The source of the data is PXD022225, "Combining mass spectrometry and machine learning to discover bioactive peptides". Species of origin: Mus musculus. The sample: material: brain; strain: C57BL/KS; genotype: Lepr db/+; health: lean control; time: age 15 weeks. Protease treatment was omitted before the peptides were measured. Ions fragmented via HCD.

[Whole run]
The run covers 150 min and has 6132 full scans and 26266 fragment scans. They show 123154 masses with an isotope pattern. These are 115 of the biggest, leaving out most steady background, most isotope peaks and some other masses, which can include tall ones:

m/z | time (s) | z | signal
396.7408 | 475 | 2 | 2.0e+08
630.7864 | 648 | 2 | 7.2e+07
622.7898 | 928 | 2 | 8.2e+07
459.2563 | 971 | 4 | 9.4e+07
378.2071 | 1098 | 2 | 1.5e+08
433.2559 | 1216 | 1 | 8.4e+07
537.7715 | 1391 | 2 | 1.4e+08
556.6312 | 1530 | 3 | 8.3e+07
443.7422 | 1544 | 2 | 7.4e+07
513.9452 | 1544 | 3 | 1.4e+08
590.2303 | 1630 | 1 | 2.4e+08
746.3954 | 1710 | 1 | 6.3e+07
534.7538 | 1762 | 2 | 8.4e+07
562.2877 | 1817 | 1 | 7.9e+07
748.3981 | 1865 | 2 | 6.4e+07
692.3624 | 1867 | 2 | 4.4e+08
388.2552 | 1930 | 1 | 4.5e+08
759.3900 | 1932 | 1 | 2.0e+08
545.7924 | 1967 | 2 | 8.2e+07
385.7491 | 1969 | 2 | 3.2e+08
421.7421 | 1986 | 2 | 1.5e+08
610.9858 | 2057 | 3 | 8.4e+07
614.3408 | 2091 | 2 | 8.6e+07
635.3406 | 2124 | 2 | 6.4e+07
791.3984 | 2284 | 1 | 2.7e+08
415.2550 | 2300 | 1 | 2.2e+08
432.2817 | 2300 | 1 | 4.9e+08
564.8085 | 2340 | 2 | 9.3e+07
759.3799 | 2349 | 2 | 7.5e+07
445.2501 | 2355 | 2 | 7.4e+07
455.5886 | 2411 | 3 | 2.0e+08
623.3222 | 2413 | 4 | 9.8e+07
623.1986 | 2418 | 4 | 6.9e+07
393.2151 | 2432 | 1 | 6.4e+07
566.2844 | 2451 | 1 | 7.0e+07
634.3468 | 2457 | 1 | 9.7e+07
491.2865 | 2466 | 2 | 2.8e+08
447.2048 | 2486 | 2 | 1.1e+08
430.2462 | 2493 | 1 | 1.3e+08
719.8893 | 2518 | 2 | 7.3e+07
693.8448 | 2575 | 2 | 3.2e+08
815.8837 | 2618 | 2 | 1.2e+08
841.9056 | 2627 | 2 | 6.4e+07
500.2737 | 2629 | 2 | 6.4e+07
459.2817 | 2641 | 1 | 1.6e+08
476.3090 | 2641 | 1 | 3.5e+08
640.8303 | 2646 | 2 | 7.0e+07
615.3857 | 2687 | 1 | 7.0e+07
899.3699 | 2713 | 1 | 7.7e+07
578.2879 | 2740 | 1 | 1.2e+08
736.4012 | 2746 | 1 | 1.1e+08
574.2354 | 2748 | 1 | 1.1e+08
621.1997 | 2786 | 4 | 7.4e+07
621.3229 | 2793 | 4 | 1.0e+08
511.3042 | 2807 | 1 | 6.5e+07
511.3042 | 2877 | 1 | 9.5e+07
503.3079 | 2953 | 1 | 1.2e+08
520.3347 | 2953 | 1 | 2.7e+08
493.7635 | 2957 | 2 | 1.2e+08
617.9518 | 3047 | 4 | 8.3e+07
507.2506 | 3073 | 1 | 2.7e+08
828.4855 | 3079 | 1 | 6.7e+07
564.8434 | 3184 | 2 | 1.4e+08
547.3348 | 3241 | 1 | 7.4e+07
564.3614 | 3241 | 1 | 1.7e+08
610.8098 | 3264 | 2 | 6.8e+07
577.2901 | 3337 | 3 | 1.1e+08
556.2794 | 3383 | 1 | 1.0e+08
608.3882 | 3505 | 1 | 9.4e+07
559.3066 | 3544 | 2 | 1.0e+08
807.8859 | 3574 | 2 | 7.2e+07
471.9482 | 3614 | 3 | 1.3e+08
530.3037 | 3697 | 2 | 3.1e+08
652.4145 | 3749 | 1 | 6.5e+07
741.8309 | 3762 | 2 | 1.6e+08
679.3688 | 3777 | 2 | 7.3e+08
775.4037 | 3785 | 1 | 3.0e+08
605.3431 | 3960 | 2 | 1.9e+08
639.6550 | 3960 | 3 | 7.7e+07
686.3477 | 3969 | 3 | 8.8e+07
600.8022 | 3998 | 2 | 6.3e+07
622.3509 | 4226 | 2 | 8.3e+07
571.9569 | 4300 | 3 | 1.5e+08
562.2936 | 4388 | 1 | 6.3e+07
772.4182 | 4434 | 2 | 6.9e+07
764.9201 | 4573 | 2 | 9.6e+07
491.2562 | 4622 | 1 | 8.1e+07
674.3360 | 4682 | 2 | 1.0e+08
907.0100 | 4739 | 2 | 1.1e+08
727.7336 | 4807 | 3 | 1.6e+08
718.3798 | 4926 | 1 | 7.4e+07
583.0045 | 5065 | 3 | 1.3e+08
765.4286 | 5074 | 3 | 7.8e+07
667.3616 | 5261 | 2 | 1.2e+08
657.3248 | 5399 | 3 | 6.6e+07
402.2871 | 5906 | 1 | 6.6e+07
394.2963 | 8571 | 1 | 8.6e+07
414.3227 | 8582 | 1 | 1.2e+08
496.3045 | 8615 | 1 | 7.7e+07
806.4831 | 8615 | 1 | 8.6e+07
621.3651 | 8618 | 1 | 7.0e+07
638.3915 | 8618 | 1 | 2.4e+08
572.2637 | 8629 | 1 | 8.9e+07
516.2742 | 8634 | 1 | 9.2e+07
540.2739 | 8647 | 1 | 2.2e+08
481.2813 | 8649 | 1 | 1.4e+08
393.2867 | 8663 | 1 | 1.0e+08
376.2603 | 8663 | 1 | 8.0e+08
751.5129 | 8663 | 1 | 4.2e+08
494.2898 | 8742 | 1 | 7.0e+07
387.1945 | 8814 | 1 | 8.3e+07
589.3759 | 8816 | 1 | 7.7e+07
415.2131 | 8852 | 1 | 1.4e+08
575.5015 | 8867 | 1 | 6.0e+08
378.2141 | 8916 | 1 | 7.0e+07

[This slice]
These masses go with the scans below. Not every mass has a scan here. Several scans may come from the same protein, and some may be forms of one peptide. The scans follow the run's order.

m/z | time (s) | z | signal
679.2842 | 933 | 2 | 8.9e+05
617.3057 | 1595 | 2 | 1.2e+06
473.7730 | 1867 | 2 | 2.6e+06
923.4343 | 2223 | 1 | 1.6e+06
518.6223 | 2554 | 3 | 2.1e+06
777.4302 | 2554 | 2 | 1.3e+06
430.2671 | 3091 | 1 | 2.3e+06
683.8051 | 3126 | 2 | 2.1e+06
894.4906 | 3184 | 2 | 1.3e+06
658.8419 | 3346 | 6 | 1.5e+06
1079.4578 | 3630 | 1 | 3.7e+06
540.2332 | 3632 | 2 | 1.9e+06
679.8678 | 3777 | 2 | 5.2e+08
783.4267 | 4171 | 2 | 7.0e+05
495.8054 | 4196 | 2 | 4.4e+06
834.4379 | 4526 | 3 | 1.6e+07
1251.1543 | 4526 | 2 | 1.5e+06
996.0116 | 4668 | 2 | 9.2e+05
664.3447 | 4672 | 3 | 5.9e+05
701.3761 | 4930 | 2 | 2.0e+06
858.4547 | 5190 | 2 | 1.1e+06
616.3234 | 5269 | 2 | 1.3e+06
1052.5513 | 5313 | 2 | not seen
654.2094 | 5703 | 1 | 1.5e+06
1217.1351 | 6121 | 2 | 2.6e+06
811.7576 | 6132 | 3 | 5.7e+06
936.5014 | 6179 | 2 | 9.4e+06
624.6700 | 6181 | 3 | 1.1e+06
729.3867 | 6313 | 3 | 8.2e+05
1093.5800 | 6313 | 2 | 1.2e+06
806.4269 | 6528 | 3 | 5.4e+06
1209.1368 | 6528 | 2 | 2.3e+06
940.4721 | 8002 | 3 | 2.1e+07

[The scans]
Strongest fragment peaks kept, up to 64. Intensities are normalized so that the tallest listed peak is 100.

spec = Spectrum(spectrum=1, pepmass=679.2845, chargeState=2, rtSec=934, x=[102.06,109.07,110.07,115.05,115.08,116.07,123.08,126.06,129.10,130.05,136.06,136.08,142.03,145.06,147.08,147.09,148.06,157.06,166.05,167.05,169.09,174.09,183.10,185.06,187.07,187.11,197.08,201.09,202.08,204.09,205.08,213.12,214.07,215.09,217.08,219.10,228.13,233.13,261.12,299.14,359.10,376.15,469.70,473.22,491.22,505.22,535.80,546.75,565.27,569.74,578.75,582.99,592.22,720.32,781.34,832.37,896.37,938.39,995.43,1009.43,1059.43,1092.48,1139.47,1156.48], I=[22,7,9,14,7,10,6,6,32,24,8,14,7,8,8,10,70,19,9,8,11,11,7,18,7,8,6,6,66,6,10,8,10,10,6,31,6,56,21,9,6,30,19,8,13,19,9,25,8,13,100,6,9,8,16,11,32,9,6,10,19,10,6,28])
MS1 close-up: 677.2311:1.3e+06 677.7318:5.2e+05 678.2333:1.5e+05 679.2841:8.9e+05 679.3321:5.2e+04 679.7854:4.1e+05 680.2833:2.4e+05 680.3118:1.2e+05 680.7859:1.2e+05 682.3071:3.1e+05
Assignments: y1 +E (148.06), y2 +A (219.10), y5 +KM[Oxidation]A (565.27), y7 +TD (781.34), y8 +D (896.37), y9 +Y (1059.43), y10 +P (1156.48), y10^2 (578.75), b2 +SN (202.08), b3 +P (299.14), b10 (1139.47), y1-H2O (130.05), y2-H2O (201.09), y8-CH4SO (832.37), y9-CH4SO (995.43), y10-CH4SO (1092.48), y10-CH4SO^2 (546.75), y10-H2O^2 (569.74), b2-NH3 (185.06), a2 (174.09), int(DT) (217.08), int(PY-CO) (233.13), int(PY) (261.12), int(PYD) (376.15), int(PYDTD) (592.22), int(PYDTDK) (720.32), immonium E (102.06), immonium Y (136.08)
Best candidate: SNPYDTDKM[Oxidation]AAE (0.99)

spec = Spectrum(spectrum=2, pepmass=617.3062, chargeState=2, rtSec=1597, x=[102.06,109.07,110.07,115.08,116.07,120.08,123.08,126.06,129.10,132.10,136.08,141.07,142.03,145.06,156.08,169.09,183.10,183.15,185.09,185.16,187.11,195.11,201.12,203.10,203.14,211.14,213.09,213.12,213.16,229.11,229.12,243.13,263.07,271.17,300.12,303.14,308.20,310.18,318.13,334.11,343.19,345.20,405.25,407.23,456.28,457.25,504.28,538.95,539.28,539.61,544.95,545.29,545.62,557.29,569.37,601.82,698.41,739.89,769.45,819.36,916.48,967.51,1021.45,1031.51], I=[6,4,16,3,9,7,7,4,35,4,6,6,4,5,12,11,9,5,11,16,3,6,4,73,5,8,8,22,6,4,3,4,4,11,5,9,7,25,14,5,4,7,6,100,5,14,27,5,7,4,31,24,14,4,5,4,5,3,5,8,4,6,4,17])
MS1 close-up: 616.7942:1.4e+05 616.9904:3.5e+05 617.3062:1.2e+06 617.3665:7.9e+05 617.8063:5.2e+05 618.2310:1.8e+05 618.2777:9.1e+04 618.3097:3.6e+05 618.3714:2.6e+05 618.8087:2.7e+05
Assignments: y2 +PS (203.10), y3 +D (318.13), y9 (1021.45), b2 +LV (213.16), b4 +KD (456.28), b5 +I (569.37), b6 +E (698.41), b7 +A (769.45), b8 +M[Oxidation] (916.48), b9 +D (1031.51), y2-H2O (185.09), y3-H2O (300.12), b9-CH4SO (967.51), a2 (185.16), int(AM[Oxidation]D) (334.11), immonium E (102.06)
Best candidate: LVKDIEAM[Oxidation]DPS (0.99)

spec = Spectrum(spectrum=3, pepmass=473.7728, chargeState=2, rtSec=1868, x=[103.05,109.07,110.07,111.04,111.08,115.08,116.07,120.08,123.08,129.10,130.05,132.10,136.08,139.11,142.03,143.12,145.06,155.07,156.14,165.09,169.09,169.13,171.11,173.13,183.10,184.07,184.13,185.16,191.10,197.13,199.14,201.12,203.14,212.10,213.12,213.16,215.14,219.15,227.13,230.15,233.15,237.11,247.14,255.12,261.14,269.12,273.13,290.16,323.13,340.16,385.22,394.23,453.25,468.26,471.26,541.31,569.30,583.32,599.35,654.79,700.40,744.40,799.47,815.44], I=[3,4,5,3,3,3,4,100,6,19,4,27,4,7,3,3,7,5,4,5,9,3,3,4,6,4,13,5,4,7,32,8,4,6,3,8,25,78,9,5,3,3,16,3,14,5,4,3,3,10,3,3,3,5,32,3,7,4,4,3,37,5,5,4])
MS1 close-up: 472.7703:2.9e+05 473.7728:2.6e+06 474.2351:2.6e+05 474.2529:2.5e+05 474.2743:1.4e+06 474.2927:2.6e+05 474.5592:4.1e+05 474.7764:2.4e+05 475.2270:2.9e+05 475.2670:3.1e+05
Assignments: y1 +L (132.10), y2 +A (203.14), y5 +PNG (471.26), y6 +K (599.35), y7 +T (700.40), y8 +V (799.47), b2 +FV (247.14), b7 (744.40), b8 +A (815.44), a2 (219.15), int(VT-CO) (173.13), int(VT) (201.12), int(PN) (212.10), int(TK) (230.15), int(PNG) (269.12), int(PNGA) (340.16), immonium F (120.08)
Best candidate: FVTKPNGAL (0.98)

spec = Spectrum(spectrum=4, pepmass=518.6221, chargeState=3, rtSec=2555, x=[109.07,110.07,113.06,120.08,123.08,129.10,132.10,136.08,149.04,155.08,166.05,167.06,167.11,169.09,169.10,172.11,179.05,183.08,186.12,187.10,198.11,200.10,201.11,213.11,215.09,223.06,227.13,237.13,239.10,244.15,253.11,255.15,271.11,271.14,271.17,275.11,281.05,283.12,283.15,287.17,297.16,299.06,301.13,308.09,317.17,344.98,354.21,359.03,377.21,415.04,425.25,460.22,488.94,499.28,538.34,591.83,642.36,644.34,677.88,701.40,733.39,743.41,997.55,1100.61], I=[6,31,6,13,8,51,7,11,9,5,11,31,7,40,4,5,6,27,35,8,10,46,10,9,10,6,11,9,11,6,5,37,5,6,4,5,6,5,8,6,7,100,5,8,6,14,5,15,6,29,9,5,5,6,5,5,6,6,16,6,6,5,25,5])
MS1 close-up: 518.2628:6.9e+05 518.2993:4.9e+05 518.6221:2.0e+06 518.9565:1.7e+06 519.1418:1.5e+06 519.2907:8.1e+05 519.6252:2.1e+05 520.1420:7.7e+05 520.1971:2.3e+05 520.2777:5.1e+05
Assignments: y2 +HV (255.15), y3 +V (354.21), y4 +A (425.25), y5 +I (538.34), y6 +Y (701.40), y9 +PAQ (997.55), y9^2 (499.28), y11^2 +GK (591.83), y12^2 +T (642.36), y13^2 +A (677.88), b2 +AQ (200.10), b3 +A (271.14), y2-H2O (237.13), y14-NH3^2 (733.39), b2-NH3 (183.08), a2 (172.11), int(TGK) (287.17), int(PAQ) (297.16), int(PAQY) (460.22), int(PAQYIA) (644.34), immonium H (110.07), immonium Y (136.08)
Best candidate: AQATGKPAQYIAVHV (0.99)

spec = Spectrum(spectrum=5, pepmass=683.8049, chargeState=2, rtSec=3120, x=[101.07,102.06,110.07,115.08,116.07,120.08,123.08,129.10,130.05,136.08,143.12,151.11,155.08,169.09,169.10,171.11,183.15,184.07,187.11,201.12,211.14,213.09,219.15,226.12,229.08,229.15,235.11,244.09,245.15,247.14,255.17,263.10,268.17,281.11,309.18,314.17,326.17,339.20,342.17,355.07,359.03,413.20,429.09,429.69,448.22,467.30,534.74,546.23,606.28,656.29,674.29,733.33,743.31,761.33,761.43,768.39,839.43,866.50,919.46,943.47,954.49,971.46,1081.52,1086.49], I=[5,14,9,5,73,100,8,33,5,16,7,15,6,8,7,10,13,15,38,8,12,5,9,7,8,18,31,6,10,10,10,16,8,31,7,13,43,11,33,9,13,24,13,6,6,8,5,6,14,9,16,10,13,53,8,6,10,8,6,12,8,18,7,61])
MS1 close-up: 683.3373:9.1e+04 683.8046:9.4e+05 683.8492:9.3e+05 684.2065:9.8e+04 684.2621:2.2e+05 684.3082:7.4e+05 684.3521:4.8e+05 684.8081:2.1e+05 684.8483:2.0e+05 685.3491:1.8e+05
Assignments: y2 +FD (281.11), y5 +PLD (606.28), b4 (546.23), b6 +GA (674.29), b7 +S (761.33), b8^2 +P (429.69), b9 +L (971.46), b10 +D (1086.49), y2-H2O (263.10), b6-H2O (656.29), b7-H2O (743.31), b10-H2O^2 (534.74), a7 (733.33), a9 (943.47), int(PLD) (326.17), int(SPLD) (413.20), immonium E (102.06), immonium F (120.08)
Best candidate: MREEGASPLDFD (0.99)

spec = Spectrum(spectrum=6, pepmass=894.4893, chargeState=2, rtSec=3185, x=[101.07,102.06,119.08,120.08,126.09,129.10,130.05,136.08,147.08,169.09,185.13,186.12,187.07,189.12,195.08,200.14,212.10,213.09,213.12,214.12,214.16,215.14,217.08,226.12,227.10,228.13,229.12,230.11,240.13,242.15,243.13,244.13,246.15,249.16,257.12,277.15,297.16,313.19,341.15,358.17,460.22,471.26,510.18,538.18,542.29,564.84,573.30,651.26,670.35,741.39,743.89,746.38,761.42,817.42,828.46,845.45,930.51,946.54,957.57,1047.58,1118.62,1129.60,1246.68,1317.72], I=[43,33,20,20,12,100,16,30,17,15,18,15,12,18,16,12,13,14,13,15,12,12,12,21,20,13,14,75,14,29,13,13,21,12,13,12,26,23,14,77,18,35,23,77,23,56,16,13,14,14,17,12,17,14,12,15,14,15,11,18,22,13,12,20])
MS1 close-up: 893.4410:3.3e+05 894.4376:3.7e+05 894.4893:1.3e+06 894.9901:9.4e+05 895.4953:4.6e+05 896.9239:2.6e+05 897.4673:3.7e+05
Assignments: y2 +AV (189.12), y7 (761.42), y9 +GK (946.54), y10 +T (1047.58), y11 +A (1118.62), y12 +Q (1246.68), y13 +A (1317.72), b2 +TQ (230.11), b3 +Q (358.17), b4 +L (471.26), b5 +A (542.29), b6 +Q (670.35), b7 +A (741.39), b14^2 (743.89), b2-H2O (212.10), b2-NH3 (213.09), b3-NH3 (341.15), int(PAQ) (297.16), int(QLA) (313.19), int(PAQY) (460.22), int(PAQYI) (573.30), immonium Q (101.07), immonium Y (136.08)
Best candidate: TQQLAQATGKPAQYIAV (0.99)

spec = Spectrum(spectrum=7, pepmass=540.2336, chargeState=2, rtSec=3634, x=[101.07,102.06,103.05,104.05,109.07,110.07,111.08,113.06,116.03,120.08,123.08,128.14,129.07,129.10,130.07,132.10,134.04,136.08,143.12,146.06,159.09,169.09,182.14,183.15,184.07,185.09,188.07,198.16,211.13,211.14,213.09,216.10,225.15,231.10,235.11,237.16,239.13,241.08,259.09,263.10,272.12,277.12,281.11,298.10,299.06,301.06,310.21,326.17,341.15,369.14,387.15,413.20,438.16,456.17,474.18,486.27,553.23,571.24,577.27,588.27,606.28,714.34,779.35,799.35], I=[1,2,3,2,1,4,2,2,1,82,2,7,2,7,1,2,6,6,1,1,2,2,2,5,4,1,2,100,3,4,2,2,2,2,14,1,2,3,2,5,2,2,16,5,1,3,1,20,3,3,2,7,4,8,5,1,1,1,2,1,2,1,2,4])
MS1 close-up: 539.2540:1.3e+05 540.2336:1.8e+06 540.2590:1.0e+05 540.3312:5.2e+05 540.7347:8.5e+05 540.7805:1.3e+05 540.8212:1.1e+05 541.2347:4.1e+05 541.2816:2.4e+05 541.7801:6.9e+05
Relative to scan 5, this peptide measures about 287.14 Da lighter. Shared peaks include scan 5's y2 and y5. Moved by the same mass: that scan's b4 to 259.09 (b2 here), b6 to 387.15 (b4 here), b7 to 474.18 (b5 here), b10 to 799.35 (b8 here).
Assignments: y1 +D (134.04), y2 +F (281.11), y5 +PLD (606.28), b2 +EE (259.09), b4 +GA (387.15), b5 +S (474.18), b6 +P (571.24), b8 +LD (799.35), y1-H2O (116.03), y2-H2O (263.10), y5-H2O (588.27), b2-H2O (241.08), b3-H2O (298.10), b4-H2O (369.14), b5-H2O (456.17), b6-H2O (553.23), a1 (102.06), a2 (231.10), int(GAS) (216.10), int(PLD) (326.17), int(SPLD) (413.20), immonium F (120.08)
Best candidate: EEGASPLDFD (0.99)

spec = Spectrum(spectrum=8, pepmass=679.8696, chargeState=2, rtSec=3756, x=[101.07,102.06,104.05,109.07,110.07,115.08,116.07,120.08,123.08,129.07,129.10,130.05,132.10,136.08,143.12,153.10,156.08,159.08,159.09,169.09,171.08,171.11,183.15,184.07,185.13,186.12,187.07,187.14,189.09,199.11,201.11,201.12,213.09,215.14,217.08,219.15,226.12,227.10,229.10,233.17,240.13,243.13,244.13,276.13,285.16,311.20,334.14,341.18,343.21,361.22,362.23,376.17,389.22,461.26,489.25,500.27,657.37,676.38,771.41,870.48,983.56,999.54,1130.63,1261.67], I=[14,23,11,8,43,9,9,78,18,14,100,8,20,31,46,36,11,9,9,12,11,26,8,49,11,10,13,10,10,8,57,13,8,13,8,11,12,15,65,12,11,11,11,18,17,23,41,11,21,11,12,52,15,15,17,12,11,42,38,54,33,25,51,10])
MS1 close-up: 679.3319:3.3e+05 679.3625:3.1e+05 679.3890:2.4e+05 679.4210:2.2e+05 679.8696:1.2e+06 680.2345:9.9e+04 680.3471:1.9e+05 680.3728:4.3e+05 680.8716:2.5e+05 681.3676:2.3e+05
Assignments: y3 +PRA (343.21), y6 +TNV (657.37), y7 +N (771.41), y8 +V (870.48), y9 +I (983.56), y10 +F (1130.63), y11 +M (1261.67), b2 +PM (229.10), b3 +F (376.17), b4 +I (489.25), a2 (201.11), a4 (461.26), immonium M (104.05), immonium F (120.08)
Best candidate: PMFIVNTNVPRA (0.99)

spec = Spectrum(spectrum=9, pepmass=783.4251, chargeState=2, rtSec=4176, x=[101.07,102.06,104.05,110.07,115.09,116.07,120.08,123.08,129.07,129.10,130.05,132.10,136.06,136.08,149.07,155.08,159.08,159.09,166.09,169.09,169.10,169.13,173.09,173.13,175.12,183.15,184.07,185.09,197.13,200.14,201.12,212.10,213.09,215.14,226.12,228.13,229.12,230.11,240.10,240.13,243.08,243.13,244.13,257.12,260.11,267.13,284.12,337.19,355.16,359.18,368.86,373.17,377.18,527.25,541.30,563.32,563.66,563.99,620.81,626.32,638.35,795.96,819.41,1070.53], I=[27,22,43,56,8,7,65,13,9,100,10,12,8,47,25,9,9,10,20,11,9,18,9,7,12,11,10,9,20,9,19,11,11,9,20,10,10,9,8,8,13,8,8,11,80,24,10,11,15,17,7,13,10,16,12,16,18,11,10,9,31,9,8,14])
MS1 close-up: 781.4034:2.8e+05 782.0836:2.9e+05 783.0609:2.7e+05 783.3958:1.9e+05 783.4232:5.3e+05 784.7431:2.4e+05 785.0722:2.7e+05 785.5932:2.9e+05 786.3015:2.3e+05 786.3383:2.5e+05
Assignments: y1 +F (166.09), y2 +T (267.13), b2 +MQ (260.11), b3 +V (359.18), y3-H2O (377.18), b2-NH3 (243.08), immonium Q (101.07), immonium M (104.05), immonium F (120.08)
Best candidate: MQVTLKTLQQQTF (0.90)

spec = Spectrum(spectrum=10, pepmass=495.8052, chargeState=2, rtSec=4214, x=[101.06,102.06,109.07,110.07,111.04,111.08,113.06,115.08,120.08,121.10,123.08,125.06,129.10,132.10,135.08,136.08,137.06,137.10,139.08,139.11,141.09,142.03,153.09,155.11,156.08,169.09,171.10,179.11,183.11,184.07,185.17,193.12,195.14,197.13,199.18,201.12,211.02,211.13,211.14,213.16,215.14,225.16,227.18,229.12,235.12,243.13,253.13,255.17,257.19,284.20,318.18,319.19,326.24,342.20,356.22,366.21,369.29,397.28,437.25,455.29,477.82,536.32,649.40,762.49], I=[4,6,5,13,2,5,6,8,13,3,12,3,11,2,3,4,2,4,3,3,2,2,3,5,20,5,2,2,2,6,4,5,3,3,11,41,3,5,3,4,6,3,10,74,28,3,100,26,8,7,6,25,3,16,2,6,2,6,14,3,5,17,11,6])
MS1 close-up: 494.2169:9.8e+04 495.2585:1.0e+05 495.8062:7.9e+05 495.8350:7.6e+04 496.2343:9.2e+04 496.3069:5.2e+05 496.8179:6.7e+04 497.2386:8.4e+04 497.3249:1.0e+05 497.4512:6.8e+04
Assignments: y1 +H (156.08), y2 +P (253.13), y3 +L (366.21), y4 +A (437.25), y5 +V (536.32), y6 +L (649.40), y7 +I (762.49), b2 +VE (229.12), b3 +I (342.20), b4 +L (455.29), y2-H2O (235.12), a2 (201.12), int(LV-CO) (185.17), int(IL-CO) (199.18), int(LP) (211.14), int(LV) (213.16), int(EI-CO) (215.14), int(IL) (227.18), int(EI) (243.13), int(LVA) (284.20), int(ILV) (326.24), int(EIL) (356.22), int(ILVA) (397.28), immonium E (102.06), immonium H (110.07)
Best candidate: VEILVALPH (0.99)

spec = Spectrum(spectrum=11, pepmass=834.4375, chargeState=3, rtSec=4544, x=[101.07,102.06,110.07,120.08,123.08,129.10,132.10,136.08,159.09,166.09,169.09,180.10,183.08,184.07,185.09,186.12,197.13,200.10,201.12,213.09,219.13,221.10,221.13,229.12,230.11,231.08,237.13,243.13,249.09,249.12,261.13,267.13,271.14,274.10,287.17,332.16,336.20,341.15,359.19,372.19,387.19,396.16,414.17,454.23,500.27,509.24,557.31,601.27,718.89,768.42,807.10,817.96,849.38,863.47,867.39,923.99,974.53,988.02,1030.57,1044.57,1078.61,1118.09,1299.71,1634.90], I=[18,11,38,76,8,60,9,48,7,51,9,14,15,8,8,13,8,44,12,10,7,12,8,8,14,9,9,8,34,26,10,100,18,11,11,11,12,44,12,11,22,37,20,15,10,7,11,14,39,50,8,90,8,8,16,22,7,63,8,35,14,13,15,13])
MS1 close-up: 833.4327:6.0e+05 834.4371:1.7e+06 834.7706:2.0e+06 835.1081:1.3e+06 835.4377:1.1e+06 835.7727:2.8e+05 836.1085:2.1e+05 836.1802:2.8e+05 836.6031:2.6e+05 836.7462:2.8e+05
Assignments: y1 +F (166.09), y2 +T (267.13), y3 +M[Oxidation] (414.17), y7 (867.39), b2 +AQ (200.10), b3 +A (271.14), b4 +T (372.19), b6 +GK (557.31), b13 (1299.71), b14^2 +H (718.89), b15^2 +V (768.42), b16 +V (1634.90), b16^2 (817.96), b18^2 +PD (923.99), b19^2 +Q (988.02), b20^2 +L (1044.57), b21^2 +M[Oxidation] (1118.09), y2-H2O (249.12), y3-H2O (396.16), y4-H2O (509.24), y7-H2O (849.38), b2-NH3 (183.08), int(PD-CO) (185.09), int(GK) (186.12), int(VP) (197.13), int(PD) (213.09), int(M[Oxidation]T-CO) (221.10), int(ATG) (230.11), int(M[Oxidation]T-H2O) (231.08), int(VH) (237.13), int(M[Oxidation]T) (249.09), int(LM[Oxidation]) (261.13), int(TGK) (287.17), int(VHV) (336.20), int(PDQ) (341.15), int(PDQL) (454.23), int(PDQLM[Oxidation]) (601.27), immonium Q (101.07), immonium H (110.07), immonium F (120.08), immonium Y (136.08)
Best candidate: AQATGKPAQYIAVHVVPDQLM[Oxidation]TF (0.99)

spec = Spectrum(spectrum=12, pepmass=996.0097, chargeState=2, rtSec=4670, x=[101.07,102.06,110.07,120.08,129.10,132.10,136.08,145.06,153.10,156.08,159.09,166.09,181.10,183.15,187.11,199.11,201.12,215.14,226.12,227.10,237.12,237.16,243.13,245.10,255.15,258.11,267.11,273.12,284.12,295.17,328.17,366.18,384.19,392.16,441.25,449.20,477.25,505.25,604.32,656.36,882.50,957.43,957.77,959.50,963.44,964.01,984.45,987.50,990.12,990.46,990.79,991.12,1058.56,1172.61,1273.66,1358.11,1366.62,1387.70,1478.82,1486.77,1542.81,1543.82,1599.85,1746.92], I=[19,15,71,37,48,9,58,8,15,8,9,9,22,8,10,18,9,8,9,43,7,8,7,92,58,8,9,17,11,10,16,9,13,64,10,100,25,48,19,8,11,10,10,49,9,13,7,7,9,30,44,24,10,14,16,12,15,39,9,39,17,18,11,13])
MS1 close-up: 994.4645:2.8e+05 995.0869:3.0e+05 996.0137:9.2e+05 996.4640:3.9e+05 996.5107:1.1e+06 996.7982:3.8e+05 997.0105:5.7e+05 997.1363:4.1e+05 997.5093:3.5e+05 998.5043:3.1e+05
Assignments: y1 +F (166.09), y4 +PEG (449.20), y9 (959.50), y10 +V (1058.56), y11 +N (1172.61), y12 +T (1273.66), y13 +N (1387.70), y14 +V (1486.77), y15 +I (1599.85), y16 +F (1746.92), b2 +PM[Oxidation] (245.10), b3 +F (392.16), b4 +I (505.25), b5 +V (604.32), b14 (1542.81), b2-CH4SO (181.10), b3-CH4SO (328.17), b4-CH4SO (441.25), b14-CH4SO (1478.82), a4 (477.25), parent-CH4SO^2 (964.01), parent-NH3^2 (987.50), int(SV) (187.11), int(PE-CO) (199.11), int(PE) (227.10), int(PEG) (284.12), immonium E (102.06), immonium F (120.08), b14 M+1 (1543.82)
Best candidate: PM[Oxidation]FIVNTNVPRASVPEGF (0.99)

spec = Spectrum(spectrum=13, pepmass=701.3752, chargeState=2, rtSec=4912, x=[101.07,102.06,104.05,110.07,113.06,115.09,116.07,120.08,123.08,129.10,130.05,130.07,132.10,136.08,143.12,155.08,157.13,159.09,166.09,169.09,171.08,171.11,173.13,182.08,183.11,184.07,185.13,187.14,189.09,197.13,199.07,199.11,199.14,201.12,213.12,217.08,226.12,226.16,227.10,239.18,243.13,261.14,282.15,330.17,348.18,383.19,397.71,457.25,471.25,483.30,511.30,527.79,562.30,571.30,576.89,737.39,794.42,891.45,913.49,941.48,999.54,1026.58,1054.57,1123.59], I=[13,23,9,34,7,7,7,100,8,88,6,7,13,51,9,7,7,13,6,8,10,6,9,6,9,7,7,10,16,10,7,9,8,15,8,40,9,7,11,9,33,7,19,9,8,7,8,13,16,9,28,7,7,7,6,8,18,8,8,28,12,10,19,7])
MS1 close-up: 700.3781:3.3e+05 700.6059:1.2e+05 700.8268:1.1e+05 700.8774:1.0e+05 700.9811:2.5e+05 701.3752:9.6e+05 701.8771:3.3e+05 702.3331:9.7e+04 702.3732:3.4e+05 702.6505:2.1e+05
Assignments: y1 +L (132.10), y2 +E (261.14), y3 +S (348.18), y8 (891.45), b5 (511.30), b7 +PE (737.39), b8 +G (794.42), b8^2 (397.71), b9 +F (941.48), b9^2 (471.25), b10 +L (1054.57), b10^2 (527.79), b11^2 +S (571.30), y2-H2O (243.13), y3-H2O (330.17), b11-H2O (1123.59), b11-H2O^2 (562.30), a5 (483.30), a9 (913.49), a10 (1026.58), int(VPEG) (383.19), immonium E (102.06), immonium F (120.08)
Best candidate: PRASVPEGFLSEL (0.99)

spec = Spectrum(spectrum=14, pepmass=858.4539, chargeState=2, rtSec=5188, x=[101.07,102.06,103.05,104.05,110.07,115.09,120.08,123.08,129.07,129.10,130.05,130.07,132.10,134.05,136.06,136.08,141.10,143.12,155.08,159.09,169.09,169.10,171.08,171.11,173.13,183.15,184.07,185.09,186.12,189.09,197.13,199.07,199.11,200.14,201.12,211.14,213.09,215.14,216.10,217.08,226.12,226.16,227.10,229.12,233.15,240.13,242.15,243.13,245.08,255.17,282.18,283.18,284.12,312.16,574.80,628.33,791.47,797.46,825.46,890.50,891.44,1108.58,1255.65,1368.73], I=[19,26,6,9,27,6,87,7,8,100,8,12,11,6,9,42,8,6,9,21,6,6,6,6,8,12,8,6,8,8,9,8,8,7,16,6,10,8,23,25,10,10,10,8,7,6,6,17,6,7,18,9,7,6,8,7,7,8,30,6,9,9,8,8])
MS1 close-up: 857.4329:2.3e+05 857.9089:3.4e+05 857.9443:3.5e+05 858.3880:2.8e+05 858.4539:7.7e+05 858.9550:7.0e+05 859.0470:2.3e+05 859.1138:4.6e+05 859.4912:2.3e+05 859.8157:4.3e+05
Against scan 13, the neutral mass is about 314.16 Da heavier. The peaks in common include scan 13's y1 and y8. Shifted by that mass, divided by the ion's charge: scan 13's b5 to 825.46 (b8 here), b8 to 1108.58 (b11 here), b9 to 1255.65 (b12 here), b9^2 to 628.33 (b12^2 here), b10 to 1368.73 (b13 here).
Assignments: y1 +L (132.10), y8 (891.44), b2 +TN (216.10), b8 (825.46), b11 +PEG (1108.58), b12 +F (1255.65), b12^2 (628.33), b13 +L (1368.73), y2-H2O (243.13), b2-NH3 (199.07), a8 (797.46), int(PEG) (284.12), immonium E (102.06), immonium F (120.08)
Best candidate: TNVPRASVPEGFLSEL (0.90)

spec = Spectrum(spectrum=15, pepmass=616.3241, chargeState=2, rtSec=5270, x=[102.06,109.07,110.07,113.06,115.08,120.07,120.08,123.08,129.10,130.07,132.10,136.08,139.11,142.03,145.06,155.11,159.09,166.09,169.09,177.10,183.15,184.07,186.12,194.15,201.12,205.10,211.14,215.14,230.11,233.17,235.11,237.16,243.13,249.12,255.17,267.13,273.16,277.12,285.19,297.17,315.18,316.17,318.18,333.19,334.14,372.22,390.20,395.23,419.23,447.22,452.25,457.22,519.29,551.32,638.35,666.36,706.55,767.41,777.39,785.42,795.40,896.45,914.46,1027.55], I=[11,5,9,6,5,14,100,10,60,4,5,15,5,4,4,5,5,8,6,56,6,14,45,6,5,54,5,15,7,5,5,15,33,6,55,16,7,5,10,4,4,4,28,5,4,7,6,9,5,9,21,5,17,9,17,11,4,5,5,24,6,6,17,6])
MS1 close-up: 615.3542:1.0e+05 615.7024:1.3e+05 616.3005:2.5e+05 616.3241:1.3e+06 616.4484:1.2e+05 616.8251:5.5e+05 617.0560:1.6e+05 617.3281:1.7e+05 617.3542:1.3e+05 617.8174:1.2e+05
Assignments: y1 +T (120.07), y2 +F (267.13), y3 +K (395.23), y4 +G (452.25), y5 +V (551.32), y6 +S (638.35), y7 +F (785.42), y8 +E (914.46), y9 +L (1027.55), b2 +GF (205.10), b3 +L (318.18), b4 +E (447.22), y1-H2O (102.06), y2-H2O (249.12), y7-H2O (767.41), y8-H2O (896.45), a2 (177.10), a4 (419.23), int(GK) (186.12), int(LE-CO) (215.14), int(FS) (235.11), int(LE) (243.13), int(EF) (277.12), int(VGK) (285.19), int(GKF) (333.19), int(SVGK) (372.22), int(FLE) (390.20), immonium F (120.08)
Best candidate: GFLEFSVGKFT (0.99)

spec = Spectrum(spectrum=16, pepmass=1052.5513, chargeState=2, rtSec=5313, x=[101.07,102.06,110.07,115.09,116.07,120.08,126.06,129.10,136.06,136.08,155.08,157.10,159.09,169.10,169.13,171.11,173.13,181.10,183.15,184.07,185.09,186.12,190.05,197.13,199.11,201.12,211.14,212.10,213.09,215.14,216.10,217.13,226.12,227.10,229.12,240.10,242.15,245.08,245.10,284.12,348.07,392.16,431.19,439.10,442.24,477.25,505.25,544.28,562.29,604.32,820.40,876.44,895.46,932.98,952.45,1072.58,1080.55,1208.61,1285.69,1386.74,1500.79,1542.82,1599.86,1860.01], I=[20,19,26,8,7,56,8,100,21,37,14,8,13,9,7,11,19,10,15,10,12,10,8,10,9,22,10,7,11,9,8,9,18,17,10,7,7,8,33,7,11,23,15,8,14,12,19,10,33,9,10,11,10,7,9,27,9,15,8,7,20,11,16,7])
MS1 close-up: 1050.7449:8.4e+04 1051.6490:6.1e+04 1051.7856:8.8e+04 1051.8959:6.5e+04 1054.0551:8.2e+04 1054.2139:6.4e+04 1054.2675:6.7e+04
Against scan 12, this peptide measures about 113.08 Da heavier. The peaks in common include scan 12's b2, b3, b4, b5 and b14. Moved by the same mass: scan 12's y4 to 562.29 (y5 here), y9 to 1072.58 (y10 here), y12 to 1386.74 (y13 here), y13 to 1500.79 (y14 here), y14 to 1599.86 (y15 here).
Assignments: y5 (562.29), y10 (1072.58), y13 +TNV (1386.74), y14 +N (1500.79), y15 +V (1599.86), y17 +FI (1860.01), b2 +PM[Oxidation] (245.10), b3 +F (392.16), b4 +I (505.25), b5 +V (604.32), b14 (1542.82), y5-H2O (544.28), b2-CH4SO (181.10), b16-NH3^2 (876.44), a4 (477.25), int(PEG) (284.12), int(PEGF) (431.19), immonium E (102.06), immonium F (120.08)
Best candidate: PM[Oxidation]FIVNTNVPRASVPEGFL (0.90)

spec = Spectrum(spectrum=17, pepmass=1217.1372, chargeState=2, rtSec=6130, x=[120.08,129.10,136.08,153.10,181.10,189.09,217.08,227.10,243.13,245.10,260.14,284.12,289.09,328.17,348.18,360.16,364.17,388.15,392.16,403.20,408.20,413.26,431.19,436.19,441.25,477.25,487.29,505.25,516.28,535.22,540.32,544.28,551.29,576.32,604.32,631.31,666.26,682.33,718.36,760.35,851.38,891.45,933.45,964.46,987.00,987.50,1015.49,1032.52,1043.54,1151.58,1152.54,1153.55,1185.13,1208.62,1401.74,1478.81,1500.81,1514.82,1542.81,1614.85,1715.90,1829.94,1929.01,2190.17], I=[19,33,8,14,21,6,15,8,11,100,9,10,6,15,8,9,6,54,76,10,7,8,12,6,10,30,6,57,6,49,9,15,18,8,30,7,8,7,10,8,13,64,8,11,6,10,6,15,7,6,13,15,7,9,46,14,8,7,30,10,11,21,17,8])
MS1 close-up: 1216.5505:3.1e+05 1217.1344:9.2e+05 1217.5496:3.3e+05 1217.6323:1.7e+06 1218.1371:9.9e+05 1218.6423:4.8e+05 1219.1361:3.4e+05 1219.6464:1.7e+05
Relative to scan 16, the neutral mass is about 329.17 Da heavier. Recurring here: scan 16's b2, b3, b4, b5 and b14. Moved by the same mass: scan 16's y5 to 891.45 (y8 here), y10 to 1401.74 (y13 here), y13 to 1715.90 (y16 here), y14 to 1829.94 (y17 here), y15 to 1929.01 (y18 here).
Assignments: y3 +SEL (348.18), y8 (891.45), y13 (1401.74), y14 +V (1500.81), y15 +N (1614.85), y16 +T (1715.90), y17 +N (1829.94), y18 +V (1929.01), b2 +PM[Oxidation] (245.10), b3 +F (392.16), b4 +I (505.25), b5 +V (604.32), b6 +N (718.36), b8 +TN (933.45), b9 +V (1032.52), b14 (1542.81), b18^2 (987.00), b19^2 +L (1043.54), b21^2 +SE (1151.58), y2-H2O (243.13), b2-CH4SO (181.10), b3-CH4SO (328.17), b4-CH4SO (441.25), b5-CH4SO (540.32), b9-NH3 (1015.49), b14-CH4SO (1478.81), a3 (364.17), a4 (477.25), a5 (576.32), a14 (1514.82), parent-CH4SO^2 (1185.13), parent-NH3^2 (1208.62), int(SE-CO) (189.09), int(SE) (217.08), int(PE) (227.10), int(PEG) (284.12), int(M[Oxidation]FI) (408.20), int(PEGF) (431.19), int(PEGFL) (544.28), int(PEGFLS) (631.31), immonium F (120.08), b18^2 M+1 (987.50)
Best candidate: PM[Oxidation]FIVNTNVPRASVPEGFLSEL (0.99)

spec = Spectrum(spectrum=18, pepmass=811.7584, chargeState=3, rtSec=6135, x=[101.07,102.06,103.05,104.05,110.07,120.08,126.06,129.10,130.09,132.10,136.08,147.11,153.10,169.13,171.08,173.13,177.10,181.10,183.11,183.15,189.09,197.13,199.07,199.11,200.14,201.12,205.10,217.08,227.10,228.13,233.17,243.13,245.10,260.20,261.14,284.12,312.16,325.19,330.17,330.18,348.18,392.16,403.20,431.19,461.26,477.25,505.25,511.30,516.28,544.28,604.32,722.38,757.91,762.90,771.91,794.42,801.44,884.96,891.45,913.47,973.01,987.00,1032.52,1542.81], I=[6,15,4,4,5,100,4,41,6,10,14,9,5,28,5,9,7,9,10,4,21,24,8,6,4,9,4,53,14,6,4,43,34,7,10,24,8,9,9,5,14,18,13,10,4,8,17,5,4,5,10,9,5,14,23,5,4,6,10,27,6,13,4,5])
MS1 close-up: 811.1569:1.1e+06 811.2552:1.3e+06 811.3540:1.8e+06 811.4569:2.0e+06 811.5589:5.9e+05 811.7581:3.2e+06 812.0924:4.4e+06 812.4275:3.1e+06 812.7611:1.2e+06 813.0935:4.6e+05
Same neutral mass as scan 17, at another charge and at about the same time. Recurring here: that scan's b3, b4, b5, b9, b14, b18^2, y3 and y8.
Assignments: y1 +L (132.10), y2 +E (261.14), y3 +S (348.18), y4 +L (461.26), y8 (891.45), b2 +PM[Oxidation] (245.10), b3 +F (392.16), b4 +I (505.25), b5 +V (604.32), b9 (1032.52), b13^2 (722.38), b14 +V (1542.81), b14^2 (771.91), b16^2 +PE (884.96), b17^2 +G (913.47), b18^2 +F (987.00), y2-H2O (243.13), y3-H2O (330.17), b2-CH4SO (181.10), b14-H2O^2 (762.90), a4 (477.25), int(VP-CO) (169.13), int(LS-CO) (173.13), int(GF-CO) (177.10), int(LS-H2O) (183.11), int(SE-CO) (189.09), int(VP) (197.13), int(SE-H2O) (199.07), int(PE-CO) (199.11), int(LS) (201.12), int(GF) (205.10), int(SE) (217.08), int(PE) (227.10), int(PEG) (284.12), int(PEGF) (431.19), int(PRASV) (511.30), int(PEGFL) (544.28), immonium E (102.06), immonium M (104.05), immonium F (120.08)
Best candidate: PM[Oxidation]FIVNTNVPRASVPEGFLSEL (0.99)

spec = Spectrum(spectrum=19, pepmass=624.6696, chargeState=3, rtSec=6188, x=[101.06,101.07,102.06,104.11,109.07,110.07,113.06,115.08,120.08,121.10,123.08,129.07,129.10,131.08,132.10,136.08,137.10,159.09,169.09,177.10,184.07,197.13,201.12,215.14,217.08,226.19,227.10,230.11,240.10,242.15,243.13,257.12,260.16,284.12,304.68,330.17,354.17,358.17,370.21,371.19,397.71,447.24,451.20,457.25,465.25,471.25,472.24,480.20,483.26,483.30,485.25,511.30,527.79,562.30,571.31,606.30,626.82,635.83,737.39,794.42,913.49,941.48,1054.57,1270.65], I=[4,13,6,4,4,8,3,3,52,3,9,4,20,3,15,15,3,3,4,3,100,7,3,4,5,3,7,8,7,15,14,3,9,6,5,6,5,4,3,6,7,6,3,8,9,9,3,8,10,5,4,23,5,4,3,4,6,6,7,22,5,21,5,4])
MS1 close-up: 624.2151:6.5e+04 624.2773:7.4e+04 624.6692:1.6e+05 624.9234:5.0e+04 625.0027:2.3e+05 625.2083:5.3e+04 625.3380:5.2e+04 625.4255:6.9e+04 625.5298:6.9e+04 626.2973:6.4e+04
Compared with scan 13, this peptide measures about 470.25 Da heavier. The peaks in common include that scan's b8, b8^2, b9, b9^2, b10, b10^2, b11^2 and y1.
Assignments: y1 +L (132.10), y2 +Q (260.16), b5 (511.30), b6^2 +P (304.68), b7 +E (737.39), b8 +G (794.42), b8^2 (397.71), b9 +F (941.48), b9^2 (471.25), b10 +L (1054.57), b10^2 (527.79), b11^2 +S (571.31), b12 +E (1270.65), b12^2 (635.83), y2-H2O (242.15), y2-NH3 (243.13), y3-H2O (370.21), y3-NH3 (371.19), y4-NH3 (472.24), b11-H2O^2 (562.30), b12-H2O^2 (626.82), a5 (483.30), a9 (913.49), int(PEG) (284.12), int(LSE) (330.17), int(TQQ) (358.17), immonium Q (101.07), immonium E (102.06), immonium F (120.08)
Best candidate: PRASVPEGFLSELTQQL (0.99)

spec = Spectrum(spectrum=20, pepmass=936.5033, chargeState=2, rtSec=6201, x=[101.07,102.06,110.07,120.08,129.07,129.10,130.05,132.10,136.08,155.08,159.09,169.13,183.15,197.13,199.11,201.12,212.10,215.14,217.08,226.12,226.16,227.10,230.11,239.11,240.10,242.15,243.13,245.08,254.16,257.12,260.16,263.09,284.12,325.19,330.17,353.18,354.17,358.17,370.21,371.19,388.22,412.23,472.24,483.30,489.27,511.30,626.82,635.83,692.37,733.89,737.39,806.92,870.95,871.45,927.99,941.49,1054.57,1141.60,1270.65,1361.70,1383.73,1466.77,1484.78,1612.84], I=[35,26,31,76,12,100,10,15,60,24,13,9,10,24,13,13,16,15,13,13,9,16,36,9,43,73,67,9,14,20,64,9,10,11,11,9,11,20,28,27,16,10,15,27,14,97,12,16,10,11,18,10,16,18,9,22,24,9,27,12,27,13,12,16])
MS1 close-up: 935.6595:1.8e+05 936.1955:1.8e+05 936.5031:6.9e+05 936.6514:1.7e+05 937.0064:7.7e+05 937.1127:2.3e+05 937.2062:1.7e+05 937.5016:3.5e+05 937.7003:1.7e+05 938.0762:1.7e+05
The same neutral mass as scan 19, at another charge and at about the same time. Recurring here: that scan's b5, b7, b9, b10, b12, b12^2, y1 and y2.
Assignments: y1 +L (132.10), y2 +Q (260.16), y3 +Q (388.22), y4 +T (489.27), y12 (1361.70), b2 +PR (254.16), b4 +AS (412.23), b5 +V (511.30), b7 +PE (737.39), b9 +GF (941.49), b10 +L (1054.57), b11 +S (1141.60), b12 +E (1270.65), b12^2 (635.83), b13 +L (1383.73), b13^2 (692.37), b14 +T (1484.78), b15 +Q (1612.84), b15^2 (806.92), b16^2 +Q (870.95), y2-H2O (242.15), y2-NH3 (243.13), y3-H2O (370.21), y3-NH3 (371.19), y4-NH3 (472.24), b12-H2O^2 (626.82), b14-H2O (1466.77), b14-H2O^2 (733.89), a5 (483.30), parent-NH3^2 (927.99), int(VP-CO) (169.13), int(VP) (197.13), int(PE-CO) (199.11), int(LS) (201.12), int(TQ-H2O) (212.10), int(LT) (215.14), int(SE) (217.08), int(PE) (227.10), int(TQ) (230.11), int(QQ) (257.12), int(PEG) (284.12), int(LSE) (330.17), int(TQQ) (358.17), immonium Q (101.07), immonium E (102.06), immonium F (120.08), b16^2 M+1 (871.45)
Best candidate: PRASVPEGFLSELTQQL (0.99)

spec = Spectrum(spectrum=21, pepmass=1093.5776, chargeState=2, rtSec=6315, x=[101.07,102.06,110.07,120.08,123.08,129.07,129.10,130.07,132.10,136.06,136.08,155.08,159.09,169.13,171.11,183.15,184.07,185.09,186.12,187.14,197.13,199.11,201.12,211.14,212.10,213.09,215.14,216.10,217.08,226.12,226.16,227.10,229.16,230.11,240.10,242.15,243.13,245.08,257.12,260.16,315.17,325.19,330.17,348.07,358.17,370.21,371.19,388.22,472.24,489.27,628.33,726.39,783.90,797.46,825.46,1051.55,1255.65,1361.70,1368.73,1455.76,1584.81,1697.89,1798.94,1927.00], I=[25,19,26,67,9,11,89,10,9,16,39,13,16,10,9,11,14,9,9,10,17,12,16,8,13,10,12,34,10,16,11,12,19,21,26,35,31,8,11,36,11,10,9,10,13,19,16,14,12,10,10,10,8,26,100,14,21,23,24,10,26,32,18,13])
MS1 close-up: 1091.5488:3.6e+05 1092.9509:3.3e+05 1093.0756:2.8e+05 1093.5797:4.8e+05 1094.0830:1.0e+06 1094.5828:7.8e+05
Compared with scan 20, the neutral mass is about 314.15 Da heavier. The peaks in common include scan 20's y1, y2, y3, y4 and y12. Moved by the same mass: scan 20's b4 to 726.39 (b7 here), b5 to 825.46 (b8 here), b7 to 1051.55 (b10 here), b9 to 1255.65 (b12 here), b10 to 1368.73 (b13 here).
Assignments: y1 +L (132.10), y2 +Q (260.16), y3 +Q (388.22), y4 +T (489.27), y12 (1361.70), b2 +TN (216.10), b3 +V (315.17), b7 (726.39), b8 +V (825.46), b10 +PE (1051.55), b12 +GF (1255.65), b12^2 (628.33), b13 +L (1368.73), b14 +S (1455.76), b15 +E (1584.81), b16 +L (1697.89), b17 +T (1798.94), b18 +Q (1927.00), y2-H2O (242.15), y2-NH3 (243.13), y3-H2O (370.21), y3-NH3 (371.19), y4-NH3 (472.24), b15-H2O^2 (783.90), a8 (797.46), int(VP-CO) (169.13), int(LT-CO) (187.14), int(VP) (197.13), int(PE-CO) (199.11), int(LS) (201.12), int(TQ-H2O) (212.10), int(LT) (215.14), int(SE) (217.08), int(PE) (227.10), int(TQ) (230.11), int(QQ) (257.12), int(LSE) (330.17), int(TQQ) (358.17), immonium Q (101.07), immonium E (102.06), immonium F (120.08)
Best candidate: TNVPRASVPEGFLSELTQQL (0.99)

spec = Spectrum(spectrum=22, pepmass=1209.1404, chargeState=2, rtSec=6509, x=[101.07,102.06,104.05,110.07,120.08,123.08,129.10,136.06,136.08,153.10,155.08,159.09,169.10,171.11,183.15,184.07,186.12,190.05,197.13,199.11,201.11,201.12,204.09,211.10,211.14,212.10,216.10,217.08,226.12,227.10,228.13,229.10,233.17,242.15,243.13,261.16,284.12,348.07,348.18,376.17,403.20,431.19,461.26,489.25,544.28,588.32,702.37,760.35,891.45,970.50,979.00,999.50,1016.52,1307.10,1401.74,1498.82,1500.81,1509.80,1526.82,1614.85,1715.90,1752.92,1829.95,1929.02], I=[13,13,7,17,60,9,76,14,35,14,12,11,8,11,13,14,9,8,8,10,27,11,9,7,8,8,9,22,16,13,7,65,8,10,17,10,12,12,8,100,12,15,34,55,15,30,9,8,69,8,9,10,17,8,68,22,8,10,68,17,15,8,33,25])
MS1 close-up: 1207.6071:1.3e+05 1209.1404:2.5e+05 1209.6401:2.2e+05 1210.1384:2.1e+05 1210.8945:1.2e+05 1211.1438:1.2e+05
Against scan 18, the neutral mass is about 15.99 Da lighter. The peaks in common include scan 18's y3, y4 and y8. Shifted by that mass: that scan's b3 to 376.17, b4 to 489.25, b5 to 588.32, b9 to 1016.52, b14 to 1526.82.
Assignments: y3 +SEL (348.18), y4 +L (461.26), y8 (891.45), y13 (1401.74), y14 +V (1500.81), y15 +N (1614.85), y16 +T (1715.90), y17 +N (1829.95), y18 +V (1929.02), b2 +PM (229.10), b3 +F (376.17), b4 +I (489.25), b5 +V (588.32), b6 +N (702.37), b9 +TNV (1016.52), b14 (1526.82), b16 +PE (1752.92), b18^2 +GF (979.00), y2-H2O (243.13), b9-NH3 (999.50), b14-NH3 (1509.80), b18-NH3^2 (970.50), a2 (201.11), a14 (1498.82), int(VP) (197.13), int(PE-CO) (199.11), int(LS) (201.12), int(NT) (216.10), int(SE) (217.08), int(PE) (227.10), int(FI-CO) (233.17), int(FI) (261.16), int(PEG) (284.12), int(PEGF) (431.19), int(PEGFL) (544.28), immonium E (102.06), immonium M (104.05), immonium F (120.08)
Best candidate: PMFIVNTNVPRASVPEGFLSEL (0.99)

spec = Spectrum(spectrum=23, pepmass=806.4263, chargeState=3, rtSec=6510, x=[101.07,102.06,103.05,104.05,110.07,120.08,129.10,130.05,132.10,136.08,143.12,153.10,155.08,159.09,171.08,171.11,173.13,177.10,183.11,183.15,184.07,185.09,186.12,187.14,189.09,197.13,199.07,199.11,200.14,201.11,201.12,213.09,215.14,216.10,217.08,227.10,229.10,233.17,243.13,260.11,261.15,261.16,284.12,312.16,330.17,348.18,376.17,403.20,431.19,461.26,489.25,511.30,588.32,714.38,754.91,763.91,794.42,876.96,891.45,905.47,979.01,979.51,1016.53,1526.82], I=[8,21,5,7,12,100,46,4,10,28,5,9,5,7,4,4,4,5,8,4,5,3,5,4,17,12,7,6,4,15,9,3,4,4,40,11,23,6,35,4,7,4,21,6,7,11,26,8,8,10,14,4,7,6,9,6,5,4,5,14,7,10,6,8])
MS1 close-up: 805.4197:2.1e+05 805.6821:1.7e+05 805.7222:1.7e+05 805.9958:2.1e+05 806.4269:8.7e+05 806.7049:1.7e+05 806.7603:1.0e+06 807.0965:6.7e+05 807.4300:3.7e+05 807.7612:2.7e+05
Same neutral mass as scan 22, in a different charge state and at about the same time. Recurring here: scan 22's b4, b5, b9, b14, b18^2, y3, y4 and y8.
Assignments: y1 +L (132.10), y2 +E (261.15), y3 +S (348.18), y4 +L (461.26), y8 (891.45), b2 +PM (229.10), b3 +F (376.17), b4 +I (489.25), b5 +V (588.32), b9 (1016.53), b13^2 (714.38), b14 +V (1526.82), b14^2 (763.91), b16^2 +PE (876.96), b17^2 +G (905.47), b18^2 +F (979.01), y2-H2O (243.13), y3-H2O (330.17), b14-H2O^2 (754.91), a2 (201.11), int(LS-CO) (173.13), int(LS-H2O) (183.11), int(SE-CO) (189.09), int(VP) (197.13), int(SE-H2O) (199.07), int(PE-CO) (199.11), int(LS) (201.12), int(NT) (216.10), int(SE) (217.08), int(PE) (227.10), int(FI-CO) (233.17), int(FI) (261.16), int(PEG) (284.12), int(PEGF) (431.19), int(PRASV) (511.30), immonium E (102.06), immonium M (104.05), immonium F (120.08), b18^2 M+1 (979.51)
Best candidate: PMFIVNTNVPRASVPEGFLSEL (0.99)

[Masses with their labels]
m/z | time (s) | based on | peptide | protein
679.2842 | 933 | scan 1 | SNPYDTDKM[Oxidation]AAE | Nsf
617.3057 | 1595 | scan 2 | LVKDIEAM[Oxidation]DPS | Nsf
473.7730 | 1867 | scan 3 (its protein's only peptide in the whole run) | FVTKPNGAL | Rangap1 (rests on one peptide)
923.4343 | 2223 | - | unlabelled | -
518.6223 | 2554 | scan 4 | AQATGKPAQYIAVHV | Mif
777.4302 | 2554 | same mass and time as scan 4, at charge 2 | AQATGKPAQYIAVHV | Mif
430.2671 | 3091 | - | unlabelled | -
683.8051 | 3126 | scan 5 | MREEGASPLDFD | Nsf
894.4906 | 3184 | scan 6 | TQQLAQATGKPAQYIAV | Mif
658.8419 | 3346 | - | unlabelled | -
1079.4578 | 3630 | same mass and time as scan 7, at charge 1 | EEGASPLDFD | Nsf
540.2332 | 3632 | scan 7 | EEGASPLDFD | Nsf
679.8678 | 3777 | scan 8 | PMFIVNTNVPRA | Mif
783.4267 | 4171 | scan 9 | MQVTLKTLQQQTF | Rad23b
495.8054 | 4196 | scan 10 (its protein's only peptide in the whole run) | VEILVALPH | Sh3gl2 (rests on one peptide)
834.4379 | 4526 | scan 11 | AQATGKPAQYIAVHVVPDQLM[Oxidation]TF | Mif
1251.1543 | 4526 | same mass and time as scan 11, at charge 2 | AQATGKPAQYIAVHVVPDQLM[Oxidation]TF | Mif
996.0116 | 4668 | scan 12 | PM[Oxidation]FIVNTNVPRASVPEGF | Mif
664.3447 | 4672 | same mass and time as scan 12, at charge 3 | PM[Oxidation]FIVNTNVPRASVPEGF | Mif
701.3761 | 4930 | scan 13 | PRASVPEGFLSEL | Mif
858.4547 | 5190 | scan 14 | TNVPRASVPEGFLSEL | Mif
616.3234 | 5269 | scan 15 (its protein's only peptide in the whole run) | GFLEFSVGKFT | Tm7sf3 (rests on one peptide)
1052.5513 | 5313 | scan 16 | PM[Oxidation]FIVNTNVPRASVPEGFL | Mif
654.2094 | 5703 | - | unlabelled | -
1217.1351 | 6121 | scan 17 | PM[Oxidation]FIVNTNVPRASVPEGFLSEL | Mif
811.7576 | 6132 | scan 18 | PM[Oxidation]FIVNTNVPRASVPEGFLSEL | Mif
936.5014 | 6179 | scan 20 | PRASVPEGFLSELTQQL | Mif
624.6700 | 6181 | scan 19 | PRASVPEGFLSELTQQL | Mif
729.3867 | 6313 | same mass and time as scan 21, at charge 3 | TNVPRASVPEGFLSELTQQL | Mif
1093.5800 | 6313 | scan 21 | TNVPRASVPEGFLSELTQQL | Mif
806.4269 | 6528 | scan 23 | PMFIVNTNVPRASVPEGFLSEL | Mif
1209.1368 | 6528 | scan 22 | PMFIVNTNVPRASVPEGFLSEL | Mif
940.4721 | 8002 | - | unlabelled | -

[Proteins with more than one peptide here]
- Scans 1, 2, 5 and 7: 4 peptides of Vesicle-fusing ATPase (Nsf, P46460). These scans cover residues 109-120, 148-158 and 733-744 of its 744 residues.
- Scans 4, 6, 8, 11, 12, 13, 14, 16, 17, 18, 19, 20, 21, 22 and 23: 11 peptides of Macrophage migration inhibitory factor (Mif, P34884). These scans cover residues 2-50 of its 115 residues.